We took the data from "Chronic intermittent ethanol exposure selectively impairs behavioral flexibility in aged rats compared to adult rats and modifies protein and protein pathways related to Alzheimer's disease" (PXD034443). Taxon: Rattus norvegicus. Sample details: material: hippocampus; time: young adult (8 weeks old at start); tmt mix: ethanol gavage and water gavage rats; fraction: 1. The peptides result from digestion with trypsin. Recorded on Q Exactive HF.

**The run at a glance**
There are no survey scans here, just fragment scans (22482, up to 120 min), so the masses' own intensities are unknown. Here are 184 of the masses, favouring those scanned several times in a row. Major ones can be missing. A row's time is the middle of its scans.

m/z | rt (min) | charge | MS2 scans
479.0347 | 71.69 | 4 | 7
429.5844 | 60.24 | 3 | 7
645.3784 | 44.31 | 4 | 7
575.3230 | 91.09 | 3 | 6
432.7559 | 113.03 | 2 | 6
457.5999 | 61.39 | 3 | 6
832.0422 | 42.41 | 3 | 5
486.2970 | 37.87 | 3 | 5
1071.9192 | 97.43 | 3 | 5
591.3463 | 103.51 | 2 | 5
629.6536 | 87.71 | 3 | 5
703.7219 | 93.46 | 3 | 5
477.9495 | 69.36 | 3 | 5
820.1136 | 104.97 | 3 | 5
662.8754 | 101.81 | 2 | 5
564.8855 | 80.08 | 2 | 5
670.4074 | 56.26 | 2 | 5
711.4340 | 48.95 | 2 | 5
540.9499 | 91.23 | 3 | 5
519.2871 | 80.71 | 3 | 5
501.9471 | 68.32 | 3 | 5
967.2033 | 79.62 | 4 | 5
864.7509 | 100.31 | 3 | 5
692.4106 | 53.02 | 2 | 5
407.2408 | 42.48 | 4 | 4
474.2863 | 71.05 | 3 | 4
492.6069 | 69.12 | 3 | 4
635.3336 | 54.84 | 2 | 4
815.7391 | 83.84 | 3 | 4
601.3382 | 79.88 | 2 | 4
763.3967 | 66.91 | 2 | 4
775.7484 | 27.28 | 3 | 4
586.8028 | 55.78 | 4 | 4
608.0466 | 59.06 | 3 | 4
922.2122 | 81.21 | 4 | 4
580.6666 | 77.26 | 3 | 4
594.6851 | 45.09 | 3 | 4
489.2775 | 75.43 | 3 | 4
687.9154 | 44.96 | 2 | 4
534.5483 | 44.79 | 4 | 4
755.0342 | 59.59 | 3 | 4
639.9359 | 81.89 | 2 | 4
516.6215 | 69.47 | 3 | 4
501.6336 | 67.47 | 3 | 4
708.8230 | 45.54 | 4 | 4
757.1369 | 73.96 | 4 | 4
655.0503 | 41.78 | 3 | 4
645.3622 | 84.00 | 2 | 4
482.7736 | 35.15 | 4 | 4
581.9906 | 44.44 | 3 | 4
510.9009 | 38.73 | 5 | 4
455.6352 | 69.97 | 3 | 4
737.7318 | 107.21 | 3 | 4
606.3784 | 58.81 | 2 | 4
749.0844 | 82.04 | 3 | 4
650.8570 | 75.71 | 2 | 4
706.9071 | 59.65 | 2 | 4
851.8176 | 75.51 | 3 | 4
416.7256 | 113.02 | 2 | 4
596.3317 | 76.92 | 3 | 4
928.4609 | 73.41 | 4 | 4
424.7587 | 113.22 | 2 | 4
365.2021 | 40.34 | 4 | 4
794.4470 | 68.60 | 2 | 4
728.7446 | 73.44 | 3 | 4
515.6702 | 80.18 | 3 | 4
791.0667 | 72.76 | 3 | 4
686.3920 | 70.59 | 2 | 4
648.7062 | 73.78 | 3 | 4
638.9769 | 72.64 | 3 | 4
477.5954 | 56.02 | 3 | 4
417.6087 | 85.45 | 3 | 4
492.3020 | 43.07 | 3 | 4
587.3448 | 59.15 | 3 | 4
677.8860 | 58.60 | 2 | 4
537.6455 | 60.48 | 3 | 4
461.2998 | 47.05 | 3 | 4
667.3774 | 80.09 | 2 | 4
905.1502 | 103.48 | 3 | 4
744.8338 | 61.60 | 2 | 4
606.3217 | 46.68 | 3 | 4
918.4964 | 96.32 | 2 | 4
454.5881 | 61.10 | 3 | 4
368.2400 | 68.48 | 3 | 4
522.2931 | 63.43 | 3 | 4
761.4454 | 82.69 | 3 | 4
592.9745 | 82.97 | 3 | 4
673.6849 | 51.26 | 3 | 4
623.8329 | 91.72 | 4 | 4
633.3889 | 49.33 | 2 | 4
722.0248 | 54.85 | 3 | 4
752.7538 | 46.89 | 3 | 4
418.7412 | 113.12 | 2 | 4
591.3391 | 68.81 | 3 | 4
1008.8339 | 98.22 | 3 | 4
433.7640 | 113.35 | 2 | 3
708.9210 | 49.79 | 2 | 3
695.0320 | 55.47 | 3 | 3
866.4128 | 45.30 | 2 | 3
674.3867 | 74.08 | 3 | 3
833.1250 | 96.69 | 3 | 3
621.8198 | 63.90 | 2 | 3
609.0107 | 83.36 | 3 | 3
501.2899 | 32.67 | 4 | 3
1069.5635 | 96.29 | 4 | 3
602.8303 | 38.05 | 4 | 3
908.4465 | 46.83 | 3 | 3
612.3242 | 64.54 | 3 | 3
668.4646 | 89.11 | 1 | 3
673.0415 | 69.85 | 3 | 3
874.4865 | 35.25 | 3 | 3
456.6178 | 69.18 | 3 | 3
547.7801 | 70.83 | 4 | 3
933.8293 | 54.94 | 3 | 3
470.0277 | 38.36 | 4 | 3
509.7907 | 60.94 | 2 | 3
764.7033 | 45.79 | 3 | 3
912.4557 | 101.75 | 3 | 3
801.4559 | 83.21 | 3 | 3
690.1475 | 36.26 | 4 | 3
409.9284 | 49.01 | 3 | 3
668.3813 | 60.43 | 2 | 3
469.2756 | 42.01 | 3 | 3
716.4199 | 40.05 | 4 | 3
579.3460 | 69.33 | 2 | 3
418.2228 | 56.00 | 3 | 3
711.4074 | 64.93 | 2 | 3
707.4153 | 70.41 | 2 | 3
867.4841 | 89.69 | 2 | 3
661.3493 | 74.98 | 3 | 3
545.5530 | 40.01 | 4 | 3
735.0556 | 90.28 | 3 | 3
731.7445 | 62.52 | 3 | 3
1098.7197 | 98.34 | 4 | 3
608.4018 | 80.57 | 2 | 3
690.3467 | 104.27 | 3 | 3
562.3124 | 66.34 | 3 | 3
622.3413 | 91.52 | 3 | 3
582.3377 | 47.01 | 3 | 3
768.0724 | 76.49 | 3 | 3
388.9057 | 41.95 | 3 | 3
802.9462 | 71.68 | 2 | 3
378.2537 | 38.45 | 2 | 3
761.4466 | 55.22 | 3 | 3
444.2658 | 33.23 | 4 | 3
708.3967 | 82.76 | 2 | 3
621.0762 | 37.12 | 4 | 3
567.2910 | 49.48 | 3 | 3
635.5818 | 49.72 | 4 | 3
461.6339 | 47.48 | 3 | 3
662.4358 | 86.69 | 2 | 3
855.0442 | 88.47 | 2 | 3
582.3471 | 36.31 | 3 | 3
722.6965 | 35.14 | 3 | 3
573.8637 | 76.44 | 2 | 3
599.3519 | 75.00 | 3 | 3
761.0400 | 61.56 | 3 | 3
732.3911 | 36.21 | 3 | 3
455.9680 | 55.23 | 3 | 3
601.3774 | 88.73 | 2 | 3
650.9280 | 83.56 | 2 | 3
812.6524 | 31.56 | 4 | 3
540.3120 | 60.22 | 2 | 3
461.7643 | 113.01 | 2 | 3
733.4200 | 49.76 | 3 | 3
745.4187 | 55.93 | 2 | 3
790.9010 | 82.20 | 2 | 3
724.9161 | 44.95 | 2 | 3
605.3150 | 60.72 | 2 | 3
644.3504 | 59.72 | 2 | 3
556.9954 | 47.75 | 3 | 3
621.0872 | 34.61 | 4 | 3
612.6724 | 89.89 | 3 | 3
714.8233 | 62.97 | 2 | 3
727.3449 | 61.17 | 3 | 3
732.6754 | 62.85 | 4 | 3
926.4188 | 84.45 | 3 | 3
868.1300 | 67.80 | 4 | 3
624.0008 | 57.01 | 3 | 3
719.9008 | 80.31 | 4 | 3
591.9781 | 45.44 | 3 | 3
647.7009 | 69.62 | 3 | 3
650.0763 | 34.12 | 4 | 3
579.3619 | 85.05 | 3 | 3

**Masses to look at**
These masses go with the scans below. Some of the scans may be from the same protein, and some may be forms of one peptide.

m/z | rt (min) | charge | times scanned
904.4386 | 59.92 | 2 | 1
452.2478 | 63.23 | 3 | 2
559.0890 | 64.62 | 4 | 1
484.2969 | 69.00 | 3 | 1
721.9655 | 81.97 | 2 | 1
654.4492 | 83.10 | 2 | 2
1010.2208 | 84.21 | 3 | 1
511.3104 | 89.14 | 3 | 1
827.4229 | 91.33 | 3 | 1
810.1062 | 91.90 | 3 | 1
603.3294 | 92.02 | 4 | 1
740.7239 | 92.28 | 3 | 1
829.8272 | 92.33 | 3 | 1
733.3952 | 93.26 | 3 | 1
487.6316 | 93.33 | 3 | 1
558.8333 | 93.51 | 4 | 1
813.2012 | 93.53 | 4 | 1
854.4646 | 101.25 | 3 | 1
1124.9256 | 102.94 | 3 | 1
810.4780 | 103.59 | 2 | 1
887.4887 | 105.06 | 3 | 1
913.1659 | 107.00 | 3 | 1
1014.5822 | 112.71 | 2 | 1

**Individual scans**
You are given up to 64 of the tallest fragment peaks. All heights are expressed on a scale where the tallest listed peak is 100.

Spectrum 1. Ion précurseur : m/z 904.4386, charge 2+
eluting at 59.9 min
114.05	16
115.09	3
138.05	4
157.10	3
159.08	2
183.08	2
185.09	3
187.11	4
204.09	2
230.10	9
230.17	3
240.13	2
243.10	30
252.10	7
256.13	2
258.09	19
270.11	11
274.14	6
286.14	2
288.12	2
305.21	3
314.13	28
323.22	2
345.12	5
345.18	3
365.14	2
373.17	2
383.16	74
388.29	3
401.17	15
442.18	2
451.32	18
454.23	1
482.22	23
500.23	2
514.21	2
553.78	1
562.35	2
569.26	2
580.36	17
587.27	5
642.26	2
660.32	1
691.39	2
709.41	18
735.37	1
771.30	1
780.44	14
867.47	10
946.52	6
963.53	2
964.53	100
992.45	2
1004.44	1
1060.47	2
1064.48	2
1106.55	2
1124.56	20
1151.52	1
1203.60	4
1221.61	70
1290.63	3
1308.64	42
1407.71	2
Likeliest peptide: (+42.01)-AEASVSPC(+57.02)PSAEEK(+304.21)
ID confidence: high, 99%
Ion assignments: 451.32 [y(1)] | 580.36 [y(2)] | 709.41 [y(3)] | 780.44 [y(4)] | 867.47 [y(5)] | 964.53 [y(6)] | 1124.56 [y(7)] | 1221.61 [y(8)] | 1308.64 [y(9)] | 1407.71 [y(10)] | 114.05 [b(1)] | 243.10 [b(2)] | 314.13 [b(3)] | 401.17 [b(4)] | 500.23 [b(5)] | 587.27 [b(6)] | 562.35 [y(2)-H2O] | 691.39 [y(3)-H2O] | 946.52 [y(6)-H2O] | 1106.55 [y(7)-H2O] | 553.78 [y(7)-H2O^2] | 1203.60 [y(8)-H2O] | 1290.63 [y(9)-H2O] | 383.16 [b(4)-H2O] | 482.22 [b(5)-H2O] | 569.26 [b(6)-H2O] | 286.14 [a(3)] | 373.17 [a(4)] | 157.10 [int. SP-CO] | 159.08 [int. AS] | 185.09 [int. SP] | 187.11 [int. SV] | 230.10 [int. PC(+57.02)-CO] | 256.13 [int. PSA] | 258.09 [int. PC(+57.02)] | 270.11 [int. EAS-H2O] | 274.14 [int. SVS] | 288.12 [int. EAS] | 345.12 [int. SPC(+57.02)] | 345.18 [int. ASVS] | 442.18 [int. SPC(+57.02)P] | 514.21 [int. PSAEE] | 642.26 [int. PC(+57.02)PSAE] | 305.21 [whole tag]

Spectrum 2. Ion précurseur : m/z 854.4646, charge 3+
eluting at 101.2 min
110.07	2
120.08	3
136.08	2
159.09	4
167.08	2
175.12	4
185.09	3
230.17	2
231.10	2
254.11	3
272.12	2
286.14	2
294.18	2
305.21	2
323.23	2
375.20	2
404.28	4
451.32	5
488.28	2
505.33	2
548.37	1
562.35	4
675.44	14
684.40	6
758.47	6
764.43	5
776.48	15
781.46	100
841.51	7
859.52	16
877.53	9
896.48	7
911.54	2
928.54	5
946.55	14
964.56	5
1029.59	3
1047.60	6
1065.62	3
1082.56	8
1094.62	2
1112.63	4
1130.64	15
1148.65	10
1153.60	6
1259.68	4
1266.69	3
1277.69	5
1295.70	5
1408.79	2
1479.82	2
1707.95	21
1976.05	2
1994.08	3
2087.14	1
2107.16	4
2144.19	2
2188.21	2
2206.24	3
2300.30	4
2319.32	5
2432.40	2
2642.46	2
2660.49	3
Likeliest peptide: (+304.21)-VTGLTTSTTELAWDPPVLAER
ID confidence: high, 99%
Ion assignments: 175.12 [y(1)] | 375.20 [y(3)] | 488.28 [y(4)] | 294.18 [y(5)^2] | 684.40 [y(6)] | 781.46 [y(7)] | 896.48 [y(8)] | 1082.56 [y(9)] | 1153.60 [y(10)] | 1266.69 [y(11)] | 404.28 [b(1)] | 505.33 [b(2)] | 562.35 [b(3)] | 675.44 [b(4)] | 776.48 [b(5)] | 877.53 [b(6)] | 964.56 [b(7)] | 1065.62 [b(8)] | 1295.70 [b(10)] | 1408.79 [b(11)] | 1479.82 [b(12)] | 764.43 [y(7)-NH3] | 758.47 [b(5)-H2O] | 859.52 [b(6)-H2O] | 946.55 [b(7)-H2O] | 1047.60 [b(8)-H2O] | 1148.65 [b(9)-H2O] | 1277.69 [b(10)-H2O] | 231.10 [int. TE] | 159.09 [Imm-W] | 305.21 [whole tag]

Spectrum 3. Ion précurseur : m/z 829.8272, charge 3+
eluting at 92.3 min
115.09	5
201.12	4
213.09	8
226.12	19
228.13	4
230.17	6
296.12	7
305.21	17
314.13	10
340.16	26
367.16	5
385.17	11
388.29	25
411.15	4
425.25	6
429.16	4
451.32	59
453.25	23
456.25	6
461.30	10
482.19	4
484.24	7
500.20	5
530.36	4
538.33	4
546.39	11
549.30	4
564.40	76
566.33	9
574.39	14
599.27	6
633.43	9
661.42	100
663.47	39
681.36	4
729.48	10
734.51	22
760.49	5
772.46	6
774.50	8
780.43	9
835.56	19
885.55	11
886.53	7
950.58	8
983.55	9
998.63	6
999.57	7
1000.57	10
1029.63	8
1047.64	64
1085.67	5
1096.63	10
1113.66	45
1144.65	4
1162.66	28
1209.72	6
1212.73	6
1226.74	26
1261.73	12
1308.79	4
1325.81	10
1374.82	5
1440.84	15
Likeliest peptide: DIK(+304.21)PQNLLVDPDTAVLK(+304.21)
ID confidence: high, 99%
Ion assignments: 451.32 [y(1)] | 564.40 [y(2)] | 663.47 [y(3)] | 734.51 [y(4)] | 835.56 [y(5)] | 950.58 [y(6)] | 1047.64 [y(7)] | 1162.66 [y(8)] | 1261.73 [y(9)] | 1374.82 [y(10)] | 661.42 [b(3)] | 886.53 [b(5)] | 1000.57 [b(6)] | 1113.66 [b(7)] | 1226.74 [b(8)] | 1325.81 [b(9)] | 1440.84 [b(10)] | 546.39 [y(2)-H2O] | 1029.63 [y(7)-H2O] | 1144.65 [y(8)-H2O] | 983.55 [b(6)-NH3] | 1096.63 [b(7)-NH3] | 1209.72 [b(8)-NH3] | 1308.79 [b(9)-NH3] | 201.12 [a(2)] | 633.43 [a(3)] | 1085.67 [a(7)] | 213.09 [int. DP] | 226.12 [int. PQ] | 228.13 [int. NL] | 296.12 [int. PDT-H2O] | 314.13 [int. PDT] | 340.16 [int. PQN] | 385.17 [int. PDTA] | 429.16 [int. DPDT] | 453.25 [int. PQNL] | 484.24 [int. PDTAV] | 530.36 [int. K(+304.21)P] | 566.33 [int. PQNLL] | 772.46 [int. K(+304.21)PQN] | 305.21 [whole tag]

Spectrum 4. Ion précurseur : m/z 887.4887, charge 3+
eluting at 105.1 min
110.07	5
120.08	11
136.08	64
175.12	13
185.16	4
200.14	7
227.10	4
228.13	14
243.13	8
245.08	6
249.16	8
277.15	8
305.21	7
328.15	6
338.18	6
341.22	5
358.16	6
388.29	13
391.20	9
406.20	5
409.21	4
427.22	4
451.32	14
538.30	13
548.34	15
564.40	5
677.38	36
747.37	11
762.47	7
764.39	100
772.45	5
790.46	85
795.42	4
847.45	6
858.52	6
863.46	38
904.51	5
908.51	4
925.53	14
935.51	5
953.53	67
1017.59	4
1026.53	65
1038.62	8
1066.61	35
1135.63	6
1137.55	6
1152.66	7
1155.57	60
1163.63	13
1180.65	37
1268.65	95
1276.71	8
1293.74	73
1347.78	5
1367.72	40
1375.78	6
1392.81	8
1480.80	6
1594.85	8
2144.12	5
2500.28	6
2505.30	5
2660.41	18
Likeliest peptide: K(+304.21)DELYLNLVLEYVPETVYR
ID confidence: high, 99%
Ion assignments: 175.12 [y(1)] | 338.18 [y(2)] | 538.30 [y(4)] | 764.39 [y(6)] | 863.46 [y(7)] | 1026.53 [y(8)] | 1155.57 [y(9)] | 1268.65 [y(10)] | 1367.72 [y(11)] | 1480.80 [y(12)] | 1594.85 [y(13)] | 548.34 [b(2)] | 677.38 [b(3)] | 790.46 [b(4)] | 953.53 [b(5)] | 1066.61 [b(6)] | 1180.65 [b(7)] | 1293.74 [b(8)] | 1392.81 [b(9)] | 747.37 [y(6)-NH3] | 1137.55 [y(9)-H2O] | 772.45 [b(4)-H2O] | 935.51 [b(5)-H2O] | 1163.63 [b(7)-NH3] | 1276.71 [b(8)-NH3] | 1375.78 [b(9)-NH3] | 762.47 [a(4)] | 925.53 [a(5)] | 1038.62 [a(6)] | 1152.66 [a(7)] | 200.14 [int. LN-CO] | 227.10 [int. PE] | 228.13 [int. LN] | 243.13 [int. EL] | 245.08 [int. DE] | 249.16 [int. LY-CO] | 277.15 [int. LY] | 328.15 [int. PET] | 341.22 [int. LNL] | 358.16 [int. DEL] | 391.20 [int. YLN] | 406.20 [int. ELY] | 427.22 [int. VPET] | 136.08 [Imm-Y] | 305.21 [whole tag]

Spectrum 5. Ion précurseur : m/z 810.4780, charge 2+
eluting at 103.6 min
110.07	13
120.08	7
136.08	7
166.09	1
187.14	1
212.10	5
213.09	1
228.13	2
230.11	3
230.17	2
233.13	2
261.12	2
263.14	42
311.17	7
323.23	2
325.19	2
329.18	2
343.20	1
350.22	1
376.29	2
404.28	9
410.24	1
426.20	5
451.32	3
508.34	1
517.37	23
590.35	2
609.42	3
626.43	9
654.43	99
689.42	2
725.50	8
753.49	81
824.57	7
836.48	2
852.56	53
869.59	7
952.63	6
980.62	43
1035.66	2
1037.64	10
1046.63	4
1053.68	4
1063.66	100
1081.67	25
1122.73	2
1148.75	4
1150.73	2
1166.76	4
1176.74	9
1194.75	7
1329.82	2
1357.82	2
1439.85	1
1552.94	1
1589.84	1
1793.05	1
Likeliest peptide: (+304.21)-VLHVVQTLYPF
ID confidence: high, 99%
Ion assignments: 166.09 [y(1)] | 263.14 [y(2)] | 426.20 [y(3)] | 404.28 [b(1)] | 517.37 [b(2)] | 654.43 [b(3)] | 753.49 [b(4)] | 852.56 [b(5)] | 980.62 [b(6)] | 1081.67 [b(7)] | 1194.75 [b(8)] | 1357.82 [b(9)] | 1063.66 [b(7)-H2O] | 1176.74 [b(8)-H2O] | 376.29 [a(1)] | 626.43 [a(3)] | 725.50 [a(4)] | 824.57 [a(5)] | 952.63 [a(6)] | 1053.68 [a(7)] | 1166.76 [a(8)] | 1329.82 [a(9)] | 212.10 [int. QT-H2O] | 228.13 [int. VQ] | 230.11 [int. QT] | 233.13 [int. YP-CO] | 261.12 [int. YP] | 311.17 [int. VQT-H2O] | 325.19 [int. QTL-H2O] | 329.18 [int. VQT] | 343.20 [int. QTL] | 350.22 [int. LHV] | 110.07 [Imm-H] | 120.08 [Imm-F] | 136.08 [Imm-Y]

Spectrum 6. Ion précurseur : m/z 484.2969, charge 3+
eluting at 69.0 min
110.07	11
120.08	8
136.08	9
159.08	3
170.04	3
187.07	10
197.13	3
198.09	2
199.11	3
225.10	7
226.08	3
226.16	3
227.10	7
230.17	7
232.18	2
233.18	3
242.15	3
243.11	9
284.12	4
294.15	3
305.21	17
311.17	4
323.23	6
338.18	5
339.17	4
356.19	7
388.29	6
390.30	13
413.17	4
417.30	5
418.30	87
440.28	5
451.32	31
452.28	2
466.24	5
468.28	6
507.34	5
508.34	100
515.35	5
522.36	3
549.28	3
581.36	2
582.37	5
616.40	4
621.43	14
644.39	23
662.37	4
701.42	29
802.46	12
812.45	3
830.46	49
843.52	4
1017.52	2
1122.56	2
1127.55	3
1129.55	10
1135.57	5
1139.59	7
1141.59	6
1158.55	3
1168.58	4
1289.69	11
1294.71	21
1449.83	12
Likeliest peptide: (+304.21)-LPEGELGK(+304.21)
ID confidence: high, 99%
Ion assignments: 451.32 [y(1)] | 226.16 [y(1)^2] | 508.34 [y(2)] | 621.43 [y(3)] | 418.30 [b(1)] | 515.35 [b(2)] | 644.39 [b(3)] | 701.42 [b(4)] | 830.46 [b(5)] | 812.45 [b(5)-H2O] | 390.30 [a(1)] | 616.40 [a(3)] | 802.46 [a(5)] | 159.08 [int. EG-CO] | 187.07 [int. EG] | 199.11 [int. PE-CO] | 227.10 [int. PE] | 284.12 [int. PEG] | 413.17 [int. PEGE] | 305.21 [whole tag]

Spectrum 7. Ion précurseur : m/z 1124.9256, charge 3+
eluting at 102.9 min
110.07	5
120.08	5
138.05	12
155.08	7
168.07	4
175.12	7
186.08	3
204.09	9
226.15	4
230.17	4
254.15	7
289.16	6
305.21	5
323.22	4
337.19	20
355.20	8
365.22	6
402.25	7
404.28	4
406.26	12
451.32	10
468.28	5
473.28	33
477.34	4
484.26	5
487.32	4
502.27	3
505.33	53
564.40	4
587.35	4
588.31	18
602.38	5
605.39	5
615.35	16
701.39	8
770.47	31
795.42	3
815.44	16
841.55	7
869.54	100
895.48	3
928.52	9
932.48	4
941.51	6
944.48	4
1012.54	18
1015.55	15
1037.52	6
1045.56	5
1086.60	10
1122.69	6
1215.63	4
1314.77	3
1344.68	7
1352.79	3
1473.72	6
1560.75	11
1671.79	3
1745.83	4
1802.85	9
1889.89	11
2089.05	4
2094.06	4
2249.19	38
Likeliest peptide: (+304.21)-TVPPAVPGVTFLSGGQSEEEASLNLN(+0.98)AINR
ID confidence: high, 99%
Ion assignments: 175.12 [y(1)] | 289.16 [y(2)] | 402.25 [y(3)] | 473.28 [y(4)] | 588.31 [y(5)] | 701.39 [y(6)] | 815.44 [y(7)] | 928.52 [y(8)] | 1015.55 [y(9)] | 1086.60 [y(10)] | 1215.63 [y(11)] | 1344.68 [y(12)] | 1473.72 [y(13)] | 1560.75 [y(14)] | 1745.83 [y(16)] | 1802.85 [y(17)] | 1889.89 [y(18)] | 406.26 [b(1)] | 505.33 [b(2)] | 602.38 [b(3)] | 770.47 [b(5)] | 869.54 [b(6)] | 1122.69 [b(9)] | 1671.79 [y(15)-NH3] | 487.32 [b(2)-H2O] | 1352.79 [b(11)-H2O] | 477.34 [a(2)] | 841.55 [a(6)] | 155.08 [int. PG] | 254.15 [int. VPG] | 355.20 [int. PGVT] | 365.22 [int. VPPA] | 502.27 [int. PGVTF] | 615.35 [int. PGVTFL] | 120.08 [Imm-F] | 305.21 [whole tag]

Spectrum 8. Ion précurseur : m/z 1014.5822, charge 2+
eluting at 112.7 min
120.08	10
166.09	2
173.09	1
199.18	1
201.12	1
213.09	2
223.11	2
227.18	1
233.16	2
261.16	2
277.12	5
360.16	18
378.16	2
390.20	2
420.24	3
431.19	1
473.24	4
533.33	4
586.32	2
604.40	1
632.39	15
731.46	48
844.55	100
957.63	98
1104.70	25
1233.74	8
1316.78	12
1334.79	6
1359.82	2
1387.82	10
Likeliest peptide: (+304.21)-DLVVLLFETALLSSGF
ID confidence: high, 99%
Ion assignments: 166.09 [y(1)] | 223.11 [y(2)] | 420.24 [b(1)] | 533.33 [b(2)] | 632.39 [b(3)] | 731.46 [b(4)] | 844.55 [b(5)] | 957.63 [b(6)] | 1104.70 [b(7)] | 1233.74 [b(8)] | 1334.79 [b(9)] | 1316.78 [b(9)-H2O] | 1387.82 [b(10)-H2O] | 604.40 [a(3)] | 173.09 [int. TA] | 199.18 [int. LL-CO] | 201.12 [int. LS] | 227.18 [int. LL] | 233.16 [int. LF-CO] | 261.16 [int. LF] | 277.12 [int. FE] | 360.16 [int. FET-H2O] | 378.16 [int. FET] | 390.20 [int. LFE] | 120.08 [Imm-F]

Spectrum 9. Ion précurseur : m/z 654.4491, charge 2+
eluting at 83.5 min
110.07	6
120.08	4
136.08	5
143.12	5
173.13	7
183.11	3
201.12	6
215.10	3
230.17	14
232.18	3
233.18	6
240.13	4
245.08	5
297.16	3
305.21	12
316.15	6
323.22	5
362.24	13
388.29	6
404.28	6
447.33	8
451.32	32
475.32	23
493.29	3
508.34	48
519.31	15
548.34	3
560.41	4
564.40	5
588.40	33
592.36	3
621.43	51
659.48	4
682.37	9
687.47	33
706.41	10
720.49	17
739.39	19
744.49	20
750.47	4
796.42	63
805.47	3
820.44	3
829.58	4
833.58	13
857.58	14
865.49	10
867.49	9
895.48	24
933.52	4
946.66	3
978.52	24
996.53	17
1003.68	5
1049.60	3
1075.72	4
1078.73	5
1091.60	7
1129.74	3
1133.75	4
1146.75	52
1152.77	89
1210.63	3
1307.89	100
Likeliest peptide: (+304.21)-GILVGIK(+304.21)
ID confidence: fairly high, 95%
Ion assignments: 451.32 [y(1)] | 564.40 [y(2)] | 621.43 [y(3)] | 720.49 [y(4)] | 833.58 [y(5)] | 946.66 [y(6)] | 362.24 [b(1)] | 475.32 [b(2)] | 588.40 [b(3)] | 687.47 [b(4)] | 744.49 [b(5)] | 857.58 [b(6)] | 447.33 [a(2)] | 560.41 [a(3)] | 659.48 [a(4)] | 829.58 [a(6)] | 1307.89 [parent] | 305.21 [whole tag]

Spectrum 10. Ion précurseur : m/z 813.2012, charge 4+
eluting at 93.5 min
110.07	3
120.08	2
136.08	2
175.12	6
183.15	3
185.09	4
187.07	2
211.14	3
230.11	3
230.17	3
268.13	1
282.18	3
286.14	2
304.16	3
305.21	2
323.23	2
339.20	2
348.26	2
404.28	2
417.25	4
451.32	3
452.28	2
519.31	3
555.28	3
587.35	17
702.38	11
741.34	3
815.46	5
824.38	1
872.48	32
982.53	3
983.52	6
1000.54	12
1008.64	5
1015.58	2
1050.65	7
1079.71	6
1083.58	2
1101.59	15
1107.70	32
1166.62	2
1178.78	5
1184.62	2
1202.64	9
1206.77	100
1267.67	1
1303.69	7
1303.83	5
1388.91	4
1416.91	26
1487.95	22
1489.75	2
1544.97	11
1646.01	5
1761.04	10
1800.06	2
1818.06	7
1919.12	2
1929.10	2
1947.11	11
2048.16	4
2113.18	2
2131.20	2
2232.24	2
Likeliest peptide: (+304.21)-VDK(+304.21)GVVPLAGTDGETTTQGLDGLLER
ID confidence: high, 99%
Ion assignments: 175.12 [y(1)] | 304.16 [y(2)] | 417.25 [y(3)] | 587.35 [y(5)] | 702.38 [y(6)] | 815.46 [y(7)] | 872.48 [y(8)] | 1000.54 [y(9)] | 1101.59 [y(10)] | 1202.64 [y(11)] | 1303.69 [y(12)] | 1489.75 [y(14)] | 404.28 [b(1)] | 519.31 [b(2)] | 1008.64 [b(4)] | 1107.70 [b(5)] | 1206.77 [b(6)] | 1303.83 [b(7)] | 1416.91 [b(8)] | 1487.95 [b(9)] | 1544.97 [b(10)] | 1646.01 [b(11)] | 1761.04 [b(12)] | 1818.06 [b(13)] | 1947.11 [b(14)] | 2048.16 [b(15)] | 982.53 [y(9)-H2O] | 983.52 [y(9)-NH3] | 1083.58 [y(10)-H2O] | 1184.62 [y(11)-H2O] | 1800.06 [b(13)-H2O] | 1929.10 [b(14)-H2O] | 1015.58 [b(15)-H2O^2] | 2131.20 [b(16)-H2O] | 2232.24 [b(17)-H2O] | 1079.71 [a(5)] | 1178.78 [a(6)] | 1388.91 [a(8)] | 1919.12 [a(14)] | 183.15 [int. PL-CO] | 187.07 [int. GE] | 211.14 [int. PL] | 230.11 [int. TQ] | 282.18 [int. PLA] | 339.20 [int. PLAG] | 555.28 [int. PLAGTD] | 305.21 [whole tag]

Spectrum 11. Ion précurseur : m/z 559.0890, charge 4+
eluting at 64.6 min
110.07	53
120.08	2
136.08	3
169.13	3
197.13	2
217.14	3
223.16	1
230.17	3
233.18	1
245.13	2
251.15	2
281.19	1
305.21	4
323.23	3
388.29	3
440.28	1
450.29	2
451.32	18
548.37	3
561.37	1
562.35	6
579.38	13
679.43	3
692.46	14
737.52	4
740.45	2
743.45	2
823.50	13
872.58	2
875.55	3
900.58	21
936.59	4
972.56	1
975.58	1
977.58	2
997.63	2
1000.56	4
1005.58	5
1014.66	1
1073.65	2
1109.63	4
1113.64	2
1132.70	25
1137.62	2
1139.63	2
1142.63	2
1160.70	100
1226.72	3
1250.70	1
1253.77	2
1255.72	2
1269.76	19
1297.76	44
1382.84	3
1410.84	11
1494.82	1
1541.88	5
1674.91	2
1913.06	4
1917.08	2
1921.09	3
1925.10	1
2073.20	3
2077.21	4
Likeliest peptide: (+304.21)-K(+304.21)YPYHLMLQK(+304.21)
ID confidence: high, 99%
Ion assignments: 451.32 [y(1)] | 579.38 [y(2)] | 692.46 [y(3)] | 823.50 [y(4)] | 936.59 [y(5)] | 1073.65 [y(6)] | 737.52 [b(1)] | 900.58 [b(2)] | 997.63 [b(3)] | 1160.70 [b(4)] | 1297.76 [b(5)] | 1410.84 [b(6)] | 1541.88 [b(7)] | 561.37 [y(2)-H2O] | 562.35 [y(2)-NH3] | 872.58 [a(2)] | 1132.70 [a(4)] | 1269.76 [a(5)] | 1382.84 [a(6)] | 217.14 [int. LM-CO] | 223.16 [int. HL-CO] | 245.13 [int. LM] | 251.15 [int. HL] | 110.07 [Imm-H] | 136.08 [Imm-Y] | 305.21 [whole tag]

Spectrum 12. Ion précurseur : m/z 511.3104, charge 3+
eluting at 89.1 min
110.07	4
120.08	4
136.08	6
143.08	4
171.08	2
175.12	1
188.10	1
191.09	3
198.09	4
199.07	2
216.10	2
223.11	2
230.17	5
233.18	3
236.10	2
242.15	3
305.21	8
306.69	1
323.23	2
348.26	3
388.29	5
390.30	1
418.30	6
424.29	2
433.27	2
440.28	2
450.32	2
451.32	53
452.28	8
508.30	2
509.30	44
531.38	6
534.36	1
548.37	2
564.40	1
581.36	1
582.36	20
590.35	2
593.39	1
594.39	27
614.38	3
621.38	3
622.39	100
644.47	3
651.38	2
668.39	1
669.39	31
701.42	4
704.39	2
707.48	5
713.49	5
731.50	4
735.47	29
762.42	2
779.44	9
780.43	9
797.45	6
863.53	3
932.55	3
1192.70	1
Likeliest peptide: (+304.21)-FGLIQSMK(+304.21)
ID confidence: high, 99%
Ion assignments: 451.32 [y(1)] | 582.36 [y(2)] | 669.39 [y(3)] | 797.45 [y(4)] | 452.28 [b(1)] | 509.30 [b(2)] | 622.39 [b(3)] | 735.47 [b(4)] | 863.53 [b(5)] | 651.38 [y(3)-H2O] | 779.44 [y(4)-H2O] | 780.43 [y(4)-NH3] | 932.55 [b(6)-H2O] | 424.29 [a(1)] | 594.39 [a(3)] | 707.48 [a(4)] | 188.10 [int. QS-CO] | 198.09 [int. QS-H2O] | 216.10 [int. QS] | 242.15 [int. IQ] | 120.08 [Imm-F] | 305.21 [whole tag]

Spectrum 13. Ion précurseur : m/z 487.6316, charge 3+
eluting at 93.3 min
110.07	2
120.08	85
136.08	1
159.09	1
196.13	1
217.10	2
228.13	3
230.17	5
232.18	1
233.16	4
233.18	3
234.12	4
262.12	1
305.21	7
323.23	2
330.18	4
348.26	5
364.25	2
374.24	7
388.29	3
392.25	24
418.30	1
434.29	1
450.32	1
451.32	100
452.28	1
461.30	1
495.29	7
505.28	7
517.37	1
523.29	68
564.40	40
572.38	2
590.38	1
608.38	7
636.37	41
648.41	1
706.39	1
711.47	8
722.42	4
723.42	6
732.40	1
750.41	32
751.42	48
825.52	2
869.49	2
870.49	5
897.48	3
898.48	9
Likeliest peptide: (+304.21)-SMLNFLK(+304.21)
ID confidence: high, 99%
Ion assignments: 451.32 [y(1)] | 564.40 [y(2)] | 711.47 [y(3)] | 825.52 [y(4)] | 392.25 [b(1)] | 523.29 [b(2)] | 636.37 [b(3)] | 750.41 [b(4)] | 897.48 [b(5)] | 434.29 [y(1)-NH3] | 505.28 [b(2)-H2O] | 732.40 [b(4)-H2O] | 364.25 [a(1)] | 495.29 [a(2)] | 608.38 [a(3)] | 722.42 [a(4)] | 869.49 [a(5)] | 228.13 [int. LN] | 234.12 [int. NF-CO] | 262.12 [int. NF] | 120.08 [Imm-F] | 305.21 [whole tag]

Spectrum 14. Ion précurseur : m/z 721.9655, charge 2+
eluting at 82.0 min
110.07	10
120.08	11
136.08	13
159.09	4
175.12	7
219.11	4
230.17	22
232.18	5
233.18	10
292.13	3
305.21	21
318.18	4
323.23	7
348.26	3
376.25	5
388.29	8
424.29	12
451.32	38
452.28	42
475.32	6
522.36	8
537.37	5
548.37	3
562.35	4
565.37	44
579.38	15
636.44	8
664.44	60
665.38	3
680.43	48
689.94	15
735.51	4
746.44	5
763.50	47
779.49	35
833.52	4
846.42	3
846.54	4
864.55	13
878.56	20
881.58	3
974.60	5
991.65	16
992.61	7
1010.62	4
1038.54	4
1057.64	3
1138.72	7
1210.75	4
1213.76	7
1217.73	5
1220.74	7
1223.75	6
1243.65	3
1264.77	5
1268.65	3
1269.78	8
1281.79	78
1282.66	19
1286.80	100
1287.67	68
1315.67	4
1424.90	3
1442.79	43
Likeliest peptide: (+304.21)-FLVVTQK(+304.21)
ID confidence: high, 99%
Ion assignments: 451.32 [y(1)] | 579.38 [y(2)] | 680.43 [y(3)] | 779.49 [y(4)] | 878.56 [y(5)] | 991.65 [y(6)] | 452.28 [b(1)] | 565.37 [b(2)] | 664.44 [b(3)] | 763.50 [b(4)] | 864.55 [b(5)] | 992.61 [b(6)] | 562.35 [y(2)-NH3] | 846.54 [b(5)-H2O] | 974.60 [b(6)-H2O] | 424.29 [a(1)] | 537.37 [a(2)] | 636.44 [a(3)] | 735.51 [a(4)] | 120.08 [Imm-F] | 305.21 [whole tag]

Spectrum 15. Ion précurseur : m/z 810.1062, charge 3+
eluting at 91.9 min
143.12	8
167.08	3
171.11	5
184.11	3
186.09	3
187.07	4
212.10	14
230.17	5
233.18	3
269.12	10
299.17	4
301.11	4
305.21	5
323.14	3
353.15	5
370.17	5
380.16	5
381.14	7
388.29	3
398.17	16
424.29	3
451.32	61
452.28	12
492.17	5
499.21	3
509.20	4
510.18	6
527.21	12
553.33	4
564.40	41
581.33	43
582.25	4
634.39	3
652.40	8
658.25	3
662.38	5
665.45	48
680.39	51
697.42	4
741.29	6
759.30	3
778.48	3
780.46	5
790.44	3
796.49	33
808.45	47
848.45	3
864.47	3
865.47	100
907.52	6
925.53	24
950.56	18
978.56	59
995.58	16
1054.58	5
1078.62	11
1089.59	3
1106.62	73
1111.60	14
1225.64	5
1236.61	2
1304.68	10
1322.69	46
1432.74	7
Likeliest peptide: (+304.21)-FEVQGLQPNGEEMTLK(+304.21)
ID confidence: high, 99%
Ion assignments: 451.32 [y(1)] | 564.40 [y(2)] | 665.45 [y(3)] | 796.49 [y(4)] | 925.53 [y(5)] | 1054.58 [y(6)] | 1111.60 [y(7)] | 1225.64 [y(8)] | 1322.69 [y(9)] | 452.28 [b(1)] | 581.33 [b(2)] | 680.39 [b(3)] | 808.45 [b(4)] | 865.47 [b(5)] | 978.56 [b(6)] | 1106.62 [b(7)] | 778.48 [y(4)-H2O] | 907.52 [y(5)-H2O] | 1304.68 [y(9)-H2O] | 1432.74 [y(10)-H2O] | 662.38 [b(3)-H2O] | 790.44 [b(4)-H2O] | 848.45 [b(5)-NH3] | 1089.59 [b(7)-NH3] | 424.29 [a(1)] | 553.33 [a(2)] | 652.40 [a(3)] | 780.46 [a(4)] | 950.56 [a(6)] | 1078.62 [a(7)] | 143.12 [int. GL-CO] | 171.11 [int. GL] | 184.11 [int. PN-CO] | 186.09 [int. QG] | 187.07 [int. GE] | 212.10 [int. PN] | 269.12 [int. PNG] | 299.17 [int. QGL] | 301.11 [int. NGE] | 398.17 [int. PNGE] | 527.21 [int. PNGEE] | 658.25 [int. PNGEEM] | 305.21 [whole tag]

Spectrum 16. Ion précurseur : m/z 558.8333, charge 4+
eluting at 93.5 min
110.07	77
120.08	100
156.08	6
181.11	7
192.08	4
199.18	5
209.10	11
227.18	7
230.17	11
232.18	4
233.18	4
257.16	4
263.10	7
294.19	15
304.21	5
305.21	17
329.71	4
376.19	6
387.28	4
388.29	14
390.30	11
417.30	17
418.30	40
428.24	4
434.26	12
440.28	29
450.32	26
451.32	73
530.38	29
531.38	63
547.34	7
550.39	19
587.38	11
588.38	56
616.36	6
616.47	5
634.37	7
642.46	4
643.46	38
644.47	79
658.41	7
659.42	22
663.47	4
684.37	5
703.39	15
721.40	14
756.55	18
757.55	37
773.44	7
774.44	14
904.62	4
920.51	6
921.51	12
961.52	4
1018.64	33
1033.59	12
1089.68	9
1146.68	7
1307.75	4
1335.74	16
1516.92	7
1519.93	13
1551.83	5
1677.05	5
Likeliest peptide: (+304.21)-LILC(+57.02)ILVS(+79.97)LC(+57.02)IVK(+304.21)
ID confidence: low, 55%
Other possibilities: (+304.21)-LILIC(+57.02)LVS(+79.97)LC(+57.02)IVK(+304.21) - very low, 5%
These differ by one swap of neighbours.
Ion assignments for the leading candidate: 451.32 [y(1)] | 550.39 [y(2)] | 663.47 [y(3)] | 418.30 [b(1)] | 531.38 [b(2)] | 644.47 [b(3)] | 1551.83 [b(10)-H2O] | 390.30 [a(1)] | 616.47 [a(3)] | 305.21 [whole tag]

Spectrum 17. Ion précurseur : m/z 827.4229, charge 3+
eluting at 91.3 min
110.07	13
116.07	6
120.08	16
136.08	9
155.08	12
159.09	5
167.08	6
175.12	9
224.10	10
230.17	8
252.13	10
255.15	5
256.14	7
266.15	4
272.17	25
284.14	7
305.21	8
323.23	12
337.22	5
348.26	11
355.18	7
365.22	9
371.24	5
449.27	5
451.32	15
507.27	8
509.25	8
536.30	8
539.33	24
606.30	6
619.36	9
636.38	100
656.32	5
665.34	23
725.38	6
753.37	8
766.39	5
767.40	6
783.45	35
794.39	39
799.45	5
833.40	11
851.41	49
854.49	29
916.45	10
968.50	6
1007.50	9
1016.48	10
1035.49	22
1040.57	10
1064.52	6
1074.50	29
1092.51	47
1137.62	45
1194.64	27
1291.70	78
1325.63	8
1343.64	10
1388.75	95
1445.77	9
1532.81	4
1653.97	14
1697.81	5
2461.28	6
Likeliest peptide: (+304.21)-GSSEEGPSGPPGPWAFPPAVPR
ID confidence: high, 99%
Ion assignments: 175.12 [y(1)] | 272.17 [y(2)] | 371.24 [y(3)] | 539.33 [y(5)] | 636.38 [y(6)] | 783.45 [y(7)] | 854.49 [y(8)] | 1040.57 [y(9)] | 1137.62 [y(10)] | 1194.64 [y(11)] | 1291.70 [y(12)] | 1388.75 [y(13)] | 1445.77 [y(14)] | 1532.81 [y(15)] | 449.27 [b(2)] | 536.30 [b(3)] | 665.34 [b(4)] | 794.39 [b(5)] | 851.41 [b(6)] | 1035.49 [b(8)] | 1092.51 [b(9)] | 1343.64 [b(12)] | 1697.81 [b(15)] | 255.15 [y(2)-NH3] | 619.36 [y(6)-NH3] | 1007.50 [y(20)-H2O^2] | 833.40 [b(6)-H2O] | 1074.50 [b(9)-H2O] | 1325.63 [b(12)-H2O] | 766.39 [a(5)] | 1064.52 [a(9)] | 155.08 [int. GP] | 252.13 [int. GPP] | 256.14 [int. PW-CO] | 266.15 [int. PPA] | 284.14 [int. PW] | 355.18 [int. PWA] | 365.22 [int. PPAV] | 509.25 [int. PGPWA] | 606.30 [int. PPGPWA] | 656.32 [int. PGPWAF] | 120.08 [Imm-F] | 159.09 [Imm-W] | 305.21 [whole tag]

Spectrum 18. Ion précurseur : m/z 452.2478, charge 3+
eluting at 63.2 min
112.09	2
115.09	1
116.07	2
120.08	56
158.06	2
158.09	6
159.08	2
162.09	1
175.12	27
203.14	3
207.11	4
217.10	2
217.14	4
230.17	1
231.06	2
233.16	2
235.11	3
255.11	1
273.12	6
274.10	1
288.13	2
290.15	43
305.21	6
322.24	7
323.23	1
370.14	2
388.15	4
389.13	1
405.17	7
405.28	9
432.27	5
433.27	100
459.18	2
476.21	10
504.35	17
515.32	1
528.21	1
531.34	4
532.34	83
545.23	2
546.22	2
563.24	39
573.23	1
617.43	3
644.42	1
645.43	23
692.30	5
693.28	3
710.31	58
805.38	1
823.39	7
Likeliest peptide: (+304.21)-QVLFSADDR
ID confidence: high, 99%
Ion assignments: 175.12 [y(1)] | 290.15 [y(2)] | 405.17 [y(3)] | 476.21 [y(4)] | 563.24 [y(5)] | 710.31 [y(6)] | 823.39 [y(7)] | 433.27 [b(1)] | 532.34 [b(2)] | 645.43 [b(3)] | 158.09 [y(1)-NH3] | 273.12 [y(2)-NH3] | 388.15 [y(3)-NH3] | 459.18 [y(4)-NH3] | 545.23 [y(5)-H2O] | 546.22 [y(5)-NH3] | 692.30 [y(6)-H2O] | 693.28 [y(6)-NH3] | 805.38 [y(7)-H2O] | 515.32 [b(2)-NH3] | 405.28 [a(1)] | 504.35 [a(2)] | 617.43 [a(3)] | 159.08 [int. SA] | 207.11 [int. FS-CO] | 217.10 [int. FS-H2O] | 231.06 [int. DD] | 235.11 [int. FS] | 274.10 [int. SAD] | 389.13 [int. SADD] | 112.09 [Imm-R-NH3] | 120.08 [Imm-F] | 305.21 [whole tag]

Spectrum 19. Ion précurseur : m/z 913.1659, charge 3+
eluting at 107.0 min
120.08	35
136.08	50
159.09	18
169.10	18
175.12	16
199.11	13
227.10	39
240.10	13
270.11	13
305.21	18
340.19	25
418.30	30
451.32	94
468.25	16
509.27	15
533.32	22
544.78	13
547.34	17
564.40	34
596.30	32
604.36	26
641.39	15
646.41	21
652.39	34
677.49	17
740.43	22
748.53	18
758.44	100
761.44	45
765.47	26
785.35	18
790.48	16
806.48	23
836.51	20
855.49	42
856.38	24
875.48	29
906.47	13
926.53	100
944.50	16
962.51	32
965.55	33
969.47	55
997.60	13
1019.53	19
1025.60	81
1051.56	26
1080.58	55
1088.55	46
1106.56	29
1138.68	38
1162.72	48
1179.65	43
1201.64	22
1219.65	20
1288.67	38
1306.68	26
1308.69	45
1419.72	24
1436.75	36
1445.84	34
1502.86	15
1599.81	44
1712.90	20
Likeliest peptide: (+304.21)-LEGPGPAVLYQEVDEAIHQLVR
ID confidence: high, 99%
Ion assignments: 175.12 [y(1)] | 652.39 [y(5)] | 765.47 [y(6)] | 836.51 [y(7)] | 965.55 [y(8)] | 1080.58 [y(9)] | 1179.65 [y(10)] | 1308.69 [y(11)] | 1436.75 [y(12)] | 1599.81 [y(13)] | 1712.90 [y(14)] | 418.30 [b(1)] | 547.34 [b(2)] | 604.36 [b(3)] | 758.44 [b(5)] | 855.49 [b(6)] | 926.53 [b(7)] | 1025.60 [b(8)] | 1138.68 [b(9)] | 1419.72 [y(12)-NH3] | 740.43 [b(5)-H2O] | 997.60 [a(8)] | 169.10 [int. PA] | 136.08 [Imm-Y] | 305.21 [whole tag]

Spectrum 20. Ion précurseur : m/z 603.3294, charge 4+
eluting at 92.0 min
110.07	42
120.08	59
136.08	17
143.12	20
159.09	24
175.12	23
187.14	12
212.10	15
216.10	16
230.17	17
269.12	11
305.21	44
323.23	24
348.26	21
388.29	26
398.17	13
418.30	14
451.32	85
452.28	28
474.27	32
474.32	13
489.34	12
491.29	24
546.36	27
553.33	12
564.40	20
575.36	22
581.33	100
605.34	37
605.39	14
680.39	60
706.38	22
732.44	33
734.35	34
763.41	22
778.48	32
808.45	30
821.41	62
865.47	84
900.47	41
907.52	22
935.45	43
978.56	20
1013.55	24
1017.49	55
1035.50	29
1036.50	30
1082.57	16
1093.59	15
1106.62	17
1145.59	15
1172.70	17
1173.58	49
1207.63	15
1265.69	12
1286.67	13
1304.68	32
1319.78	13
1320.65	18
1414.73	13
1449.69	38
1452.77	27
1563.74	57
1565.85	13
Compared with scan 15, the neutral mass is about 18.01 Da lighter. Shared peaks include that scan's b(2), b(3), b(4), b(5), b(6), b(7), y(1) and y(2). Moved by the same mass: scan 15's y(4) to 778.48, y(5) to 907.52, y(7) to 1093.59, y(8) to 1207.63, y(9) to 1304.68.
Likeliest peptide: (+304.21)-FEVQGLQPNGEEMT(-18.01)LK(+304.21)
ID confidence: fairly high, 85%
Ion assignments: 451.32 [y(1)] | 564.40 [y(2)] | 778.48 [y(4)] | 907.52 [y(5)] | 1093.59 [y(7)] | 1207.63 [y(8)] | 1304.68 [y(9)] | 452.28 [b(1)] | 581.33 [b(2)] | 680.39 [b(3)] | 808.45 [b(4)] | 865.47 [b(5)] | 978.56 [b(6)] | 1106.62 [b(7)] | 1286.67 [y(9)-H2O] | 1414.73 [y(10)-H2O] | 553.33 [a(2)] | 269.12 [int. PNG] | 398.17 [int. PNGE] | 120.08 [Imm-F] | 305.21 [whole tag]

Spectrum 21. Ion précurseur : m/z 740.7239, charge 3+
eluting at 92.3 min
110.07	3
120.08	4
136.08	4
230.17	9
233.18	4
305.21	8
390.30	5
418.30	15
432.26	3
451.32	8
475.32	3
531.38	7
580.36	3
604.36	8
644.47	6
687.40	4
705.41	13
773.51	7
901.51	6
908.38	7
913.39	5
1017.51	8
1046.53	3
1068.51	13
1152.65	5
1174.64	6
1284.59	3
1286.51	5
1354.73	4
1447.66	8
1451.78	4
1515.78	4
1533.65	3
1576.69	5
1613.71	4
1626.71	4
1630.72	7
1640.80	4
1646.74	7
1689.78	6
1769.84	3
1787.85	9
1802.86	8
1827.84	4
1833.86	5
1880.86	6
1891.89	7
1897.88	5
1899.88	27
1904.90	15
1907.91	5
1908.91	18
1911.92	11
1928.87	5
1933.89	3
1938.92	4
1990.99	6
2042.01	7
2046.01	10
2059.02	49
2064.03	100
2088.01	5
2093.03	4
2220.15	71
Likeliest peptide: (+304.21)-LLLEYTDSSYEEK(+304.21), carrying a sodium ion in place of a proton (+21.982 Da) at an undetermined site
ID confidence: fairly high, 90%
Ion assignments: 451.32 [y(1)] | 580.36 [y(2)] | 1046.53 [y(6)] | 1284.59 [y(8)] | 1447.66 [y(9)] | 1576.69 [y(10)] | 1689.78 [y(11)] | 1802.86 [y(12)] | 418.30 [b(1)] | 531.38 [b(2)] | 644.47 [b(3)] | 773.51 [b(4)] | 1640.80 [b(11)] | 1769.84 [b(12)] | 390.30 [a(1)] | 2220.15 [parent] | 136.08 [Imm-Y] | 305.21 [whole tag]

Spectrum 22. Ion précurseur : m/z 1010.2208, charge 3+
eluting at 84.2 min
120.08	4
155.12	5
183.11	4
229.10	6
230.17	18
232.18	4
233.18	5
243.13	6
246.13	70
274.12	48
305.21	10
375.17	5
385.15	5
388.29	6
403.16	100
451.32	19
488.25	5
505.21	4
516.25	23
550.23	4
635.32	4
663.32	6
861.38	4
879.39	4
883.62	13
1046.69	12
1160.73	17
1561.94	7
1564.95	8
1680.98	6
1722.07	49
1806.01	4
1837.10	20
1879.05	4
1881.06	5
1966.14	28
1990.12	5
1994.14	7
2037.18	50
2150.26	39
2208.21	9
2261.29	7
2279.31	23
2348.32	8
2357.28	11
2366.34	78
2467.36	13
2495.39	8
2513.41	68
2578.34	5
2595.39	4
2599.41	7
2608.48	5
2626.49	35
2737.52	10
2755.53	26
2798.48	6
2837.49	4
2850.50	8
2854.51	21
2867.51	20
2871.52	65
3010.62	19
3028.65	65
Likeliest peptide: C(+57.02)LELFSELAEDK(+304.21)ENYK(+304.21)K(+304.21)
ID confidence: high, 99%
Ion assignments: 451.32 [y(1)] | 883.62 [y(2)] | 1046.69 [y(3)] | 1160.73 [y(4)] | 1722.07 [y(6)] | 1837.10 [y(7)] | 1966.14 [y(8)] | 2037.18 [y(9)] | 2150.26 [y(10)] | 2279.31 [y(11)] | 2366.34 [y(12)] | 2513.41 [y(13)] | 2626.49 [y(14)] | 2755.53 [y(15)] | 274.12 [b(2)] | 403.16 [b(3)] | 516.25 [b(4)] | 663.32 [b(5)] | 879.39 [b(7)] | 2578.34 [b(16)] | 2261.29 [y(11)-H2O] | 2348.32 [y(12)-H2O] | 2495.39 [y(13)-H2O] | 2608.48 [y(14)-H2O] | 2737.52 [y(15)-H2O] | 385.15 [b(3)-H2O] | 861.38 [b(7)-H2O] | 246.13 [a(2)] | 375.17 [a(3)] | 488.25 [a(4)] | 635.32 [a(5)] | 3028.65 [parent] | 243.13 [int. LE] | 120.08 [Imm-F] | 305.21 [whole tag]

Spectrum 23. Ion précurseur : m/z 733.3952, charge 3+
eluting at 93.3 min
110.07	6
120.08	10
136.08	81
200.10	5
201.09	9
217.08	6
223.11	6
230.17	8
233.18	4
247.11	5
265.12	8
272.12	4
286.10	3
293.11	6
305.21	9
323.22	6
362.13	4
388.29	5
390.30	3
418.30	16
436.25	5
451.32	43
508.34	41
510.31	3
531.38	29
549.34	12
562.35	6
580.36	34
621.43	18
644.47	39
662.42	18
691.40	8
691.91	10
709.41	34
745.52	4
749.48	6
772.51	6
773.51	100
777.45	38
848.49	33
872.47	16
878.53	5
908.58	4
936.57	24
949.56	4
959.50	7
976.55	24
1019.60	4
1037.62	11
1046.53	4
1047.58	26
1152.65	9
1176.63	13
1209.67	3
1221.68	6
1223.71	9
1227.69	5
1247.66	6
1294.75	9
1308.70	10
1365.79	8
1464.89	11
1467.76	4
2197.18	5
Compared with scan 21, this peptide measures about 21.99 Da lighter. Recurring here: that scan's b(1), b(2), b(3), b(4), y(1), y(2) and y(6).
Likeliest peptide: (+304.21)-LLLEYTDSSYEEK(+304.21)
ID confidence: high, 99%
Ion assignments: 451.32 [y(1)] | 580.36 [y(2)] | 709.41 [y(3)] | 872.47 [y(4)] | 959.50 [y(5)] | 1046.53 [y(6)] | 418.30 [b(1)] | 531.38 [b(2)] | 644.47 [b(3)] | 773.51 [b(4)] | 936.57 [b(5)] | 1037.62 [b(6)] | 1152.65 [b(7)] | 562.35 [y(2)-H2O] | 691.40 [y(3)-H2O] | 1019.60 [b(6)-H2O] | 1221.68 [b(8)-H2O] | 1308.70 [b(9)-H2O] | 390.30 [a(1)] | 745.52 [a(4)] | 908.58 [a(5)] | 217.08 [int. TD] | 247.11 [int. YT-H2O] | 265.12 [int. YT] | 293.11 [int. EY] | 136.08 [Imm-Y] | 305.21 [whole tag]

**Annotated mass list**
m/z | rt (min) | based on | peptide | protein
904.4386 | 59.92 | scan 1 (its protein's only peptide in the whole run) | (+42.01)-AEASVSPC(+57.02)PSAEEK(+304.21) | Tp53i11 (rests on one peptide)
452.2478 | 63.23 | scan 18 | (+304.21)-QVLFSADDR | Aldoc
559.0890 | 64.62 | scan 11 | (+304.21)-K(+304.21)YPYHLMLQK(+304.21) | Huwe1
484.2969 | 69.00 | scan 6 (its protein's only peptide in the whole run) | (+304.21)-LPEGELGK(+304.21) | Eif5a2 (rests on one peptide)
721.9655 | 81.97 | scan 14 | (+304.21)-FLVVTQK(+304.21) | Huwe1
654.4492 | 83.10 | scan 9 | (+304.21)-GILVGIK(+304.21) | Aldoc
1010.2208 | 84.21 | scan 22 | C(+57.02)LELFSELAEDK(+304.21)ENYK(+304.21)K(+304.21) | Hsp90ab1
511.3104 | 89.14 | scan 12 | (+304.21)-FGLIQSMK(+304.21) | Ist1
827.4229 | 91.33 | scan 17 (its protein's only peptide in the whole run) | (+304.21)-GSSEEGPSGPPGPWAFPPAVPR | Inpp5j (rests on one peptide)
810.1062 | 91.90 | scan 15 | (+304.21)-FEVQGLQPNGEEMTLK(+304.21) | Uba1
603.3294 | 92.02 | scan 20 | (+304.21)-FEVQGLQPNGEEMT(-18.01)LK(+304.21) | Uba1
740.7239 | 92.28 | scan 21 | (+304.21)-LLLEYTDSSYEEK(+304.21), carrying a sodium ion in place of a proton (+21.982 Da) at an undetermined site | Gstm7 (or a close relative)
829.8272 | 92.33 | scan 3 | DIK(+304.21)PQNLLVDPDTAVLK(+304.21) | Gsk3a
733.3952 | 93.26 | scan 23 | (+304.21)-LLLEYTDSSYEEK(+304.21) | Gstm7 (or a close relative)
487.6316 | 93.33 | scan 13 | (+304.21)-SMLNFLK(+304.21) | Huwe1
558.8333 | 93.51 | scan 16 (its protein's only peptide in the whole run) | (+304.21)-LILC(+57.02)ILVS(+79.97)LC(+57.02)IVK(+304.21) (uncertain) | Slc35a5, if the peptide is right (rests on one peptide)
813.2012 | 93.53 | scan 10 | (+304.21)-VDK(+304.21)GVVPLAGTDGETTTQGLDGLLER | Aldoc
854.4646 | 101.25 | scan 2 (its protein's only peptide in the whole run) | (+304.21)-VTGLTTSTTELAWDPPVLAER | Ptprf (rests on one peptide)
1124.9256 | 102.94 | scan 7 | (+304.21)-TVPPAVPGVTFLSGGQSEEEASLNLN(+0.98)AINR | Aldoc
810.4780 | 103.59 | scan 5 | (+304.21)-VLHVVQTLYPF | Nck2
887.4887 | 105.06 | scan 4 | K(+304.21)DELYLNLVLEYVPETVYR | Gsk3a
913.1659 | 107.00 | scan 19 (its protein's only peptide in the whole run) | (+304.21)-LEGPGPAVLYQEVDEAIHQLVR | Arhgef40 (rests on one peptide)
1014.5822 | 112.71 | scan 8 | (+304.21)-DLVVLLFETALLSSGF | Hsp90ab1

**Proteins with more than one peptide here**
- Scans 3 and 4: 2 peptides of Glycogen synthase kinase-3 alpha (Gsk3a, P18265). These scans cover residues 186-204 and 244-260 of its 483 residues.
- Scans 7, 9, 10 and 18: 4 peptides of Fructose-bisphosphate aldolase C (Aldoc, P09117). These scans cover residues 61-69, 102-134 and 260-289 of its 363 residues.
- Scans 8 and 22: 2 peptides of Heat shock protein HSP 90-beta (Hsp90ab1, P34058). These scans cover residues 412-428 and 653-668 of its 724 residues.
- Scans 11, 13 and 14: 3 peptides of E3 ubiquitin-protein ligase HUWE1 (Huwe1, P51593). These scans cover residues 586-592, 1223-1232 and 1317-1323 of its 4454 residues.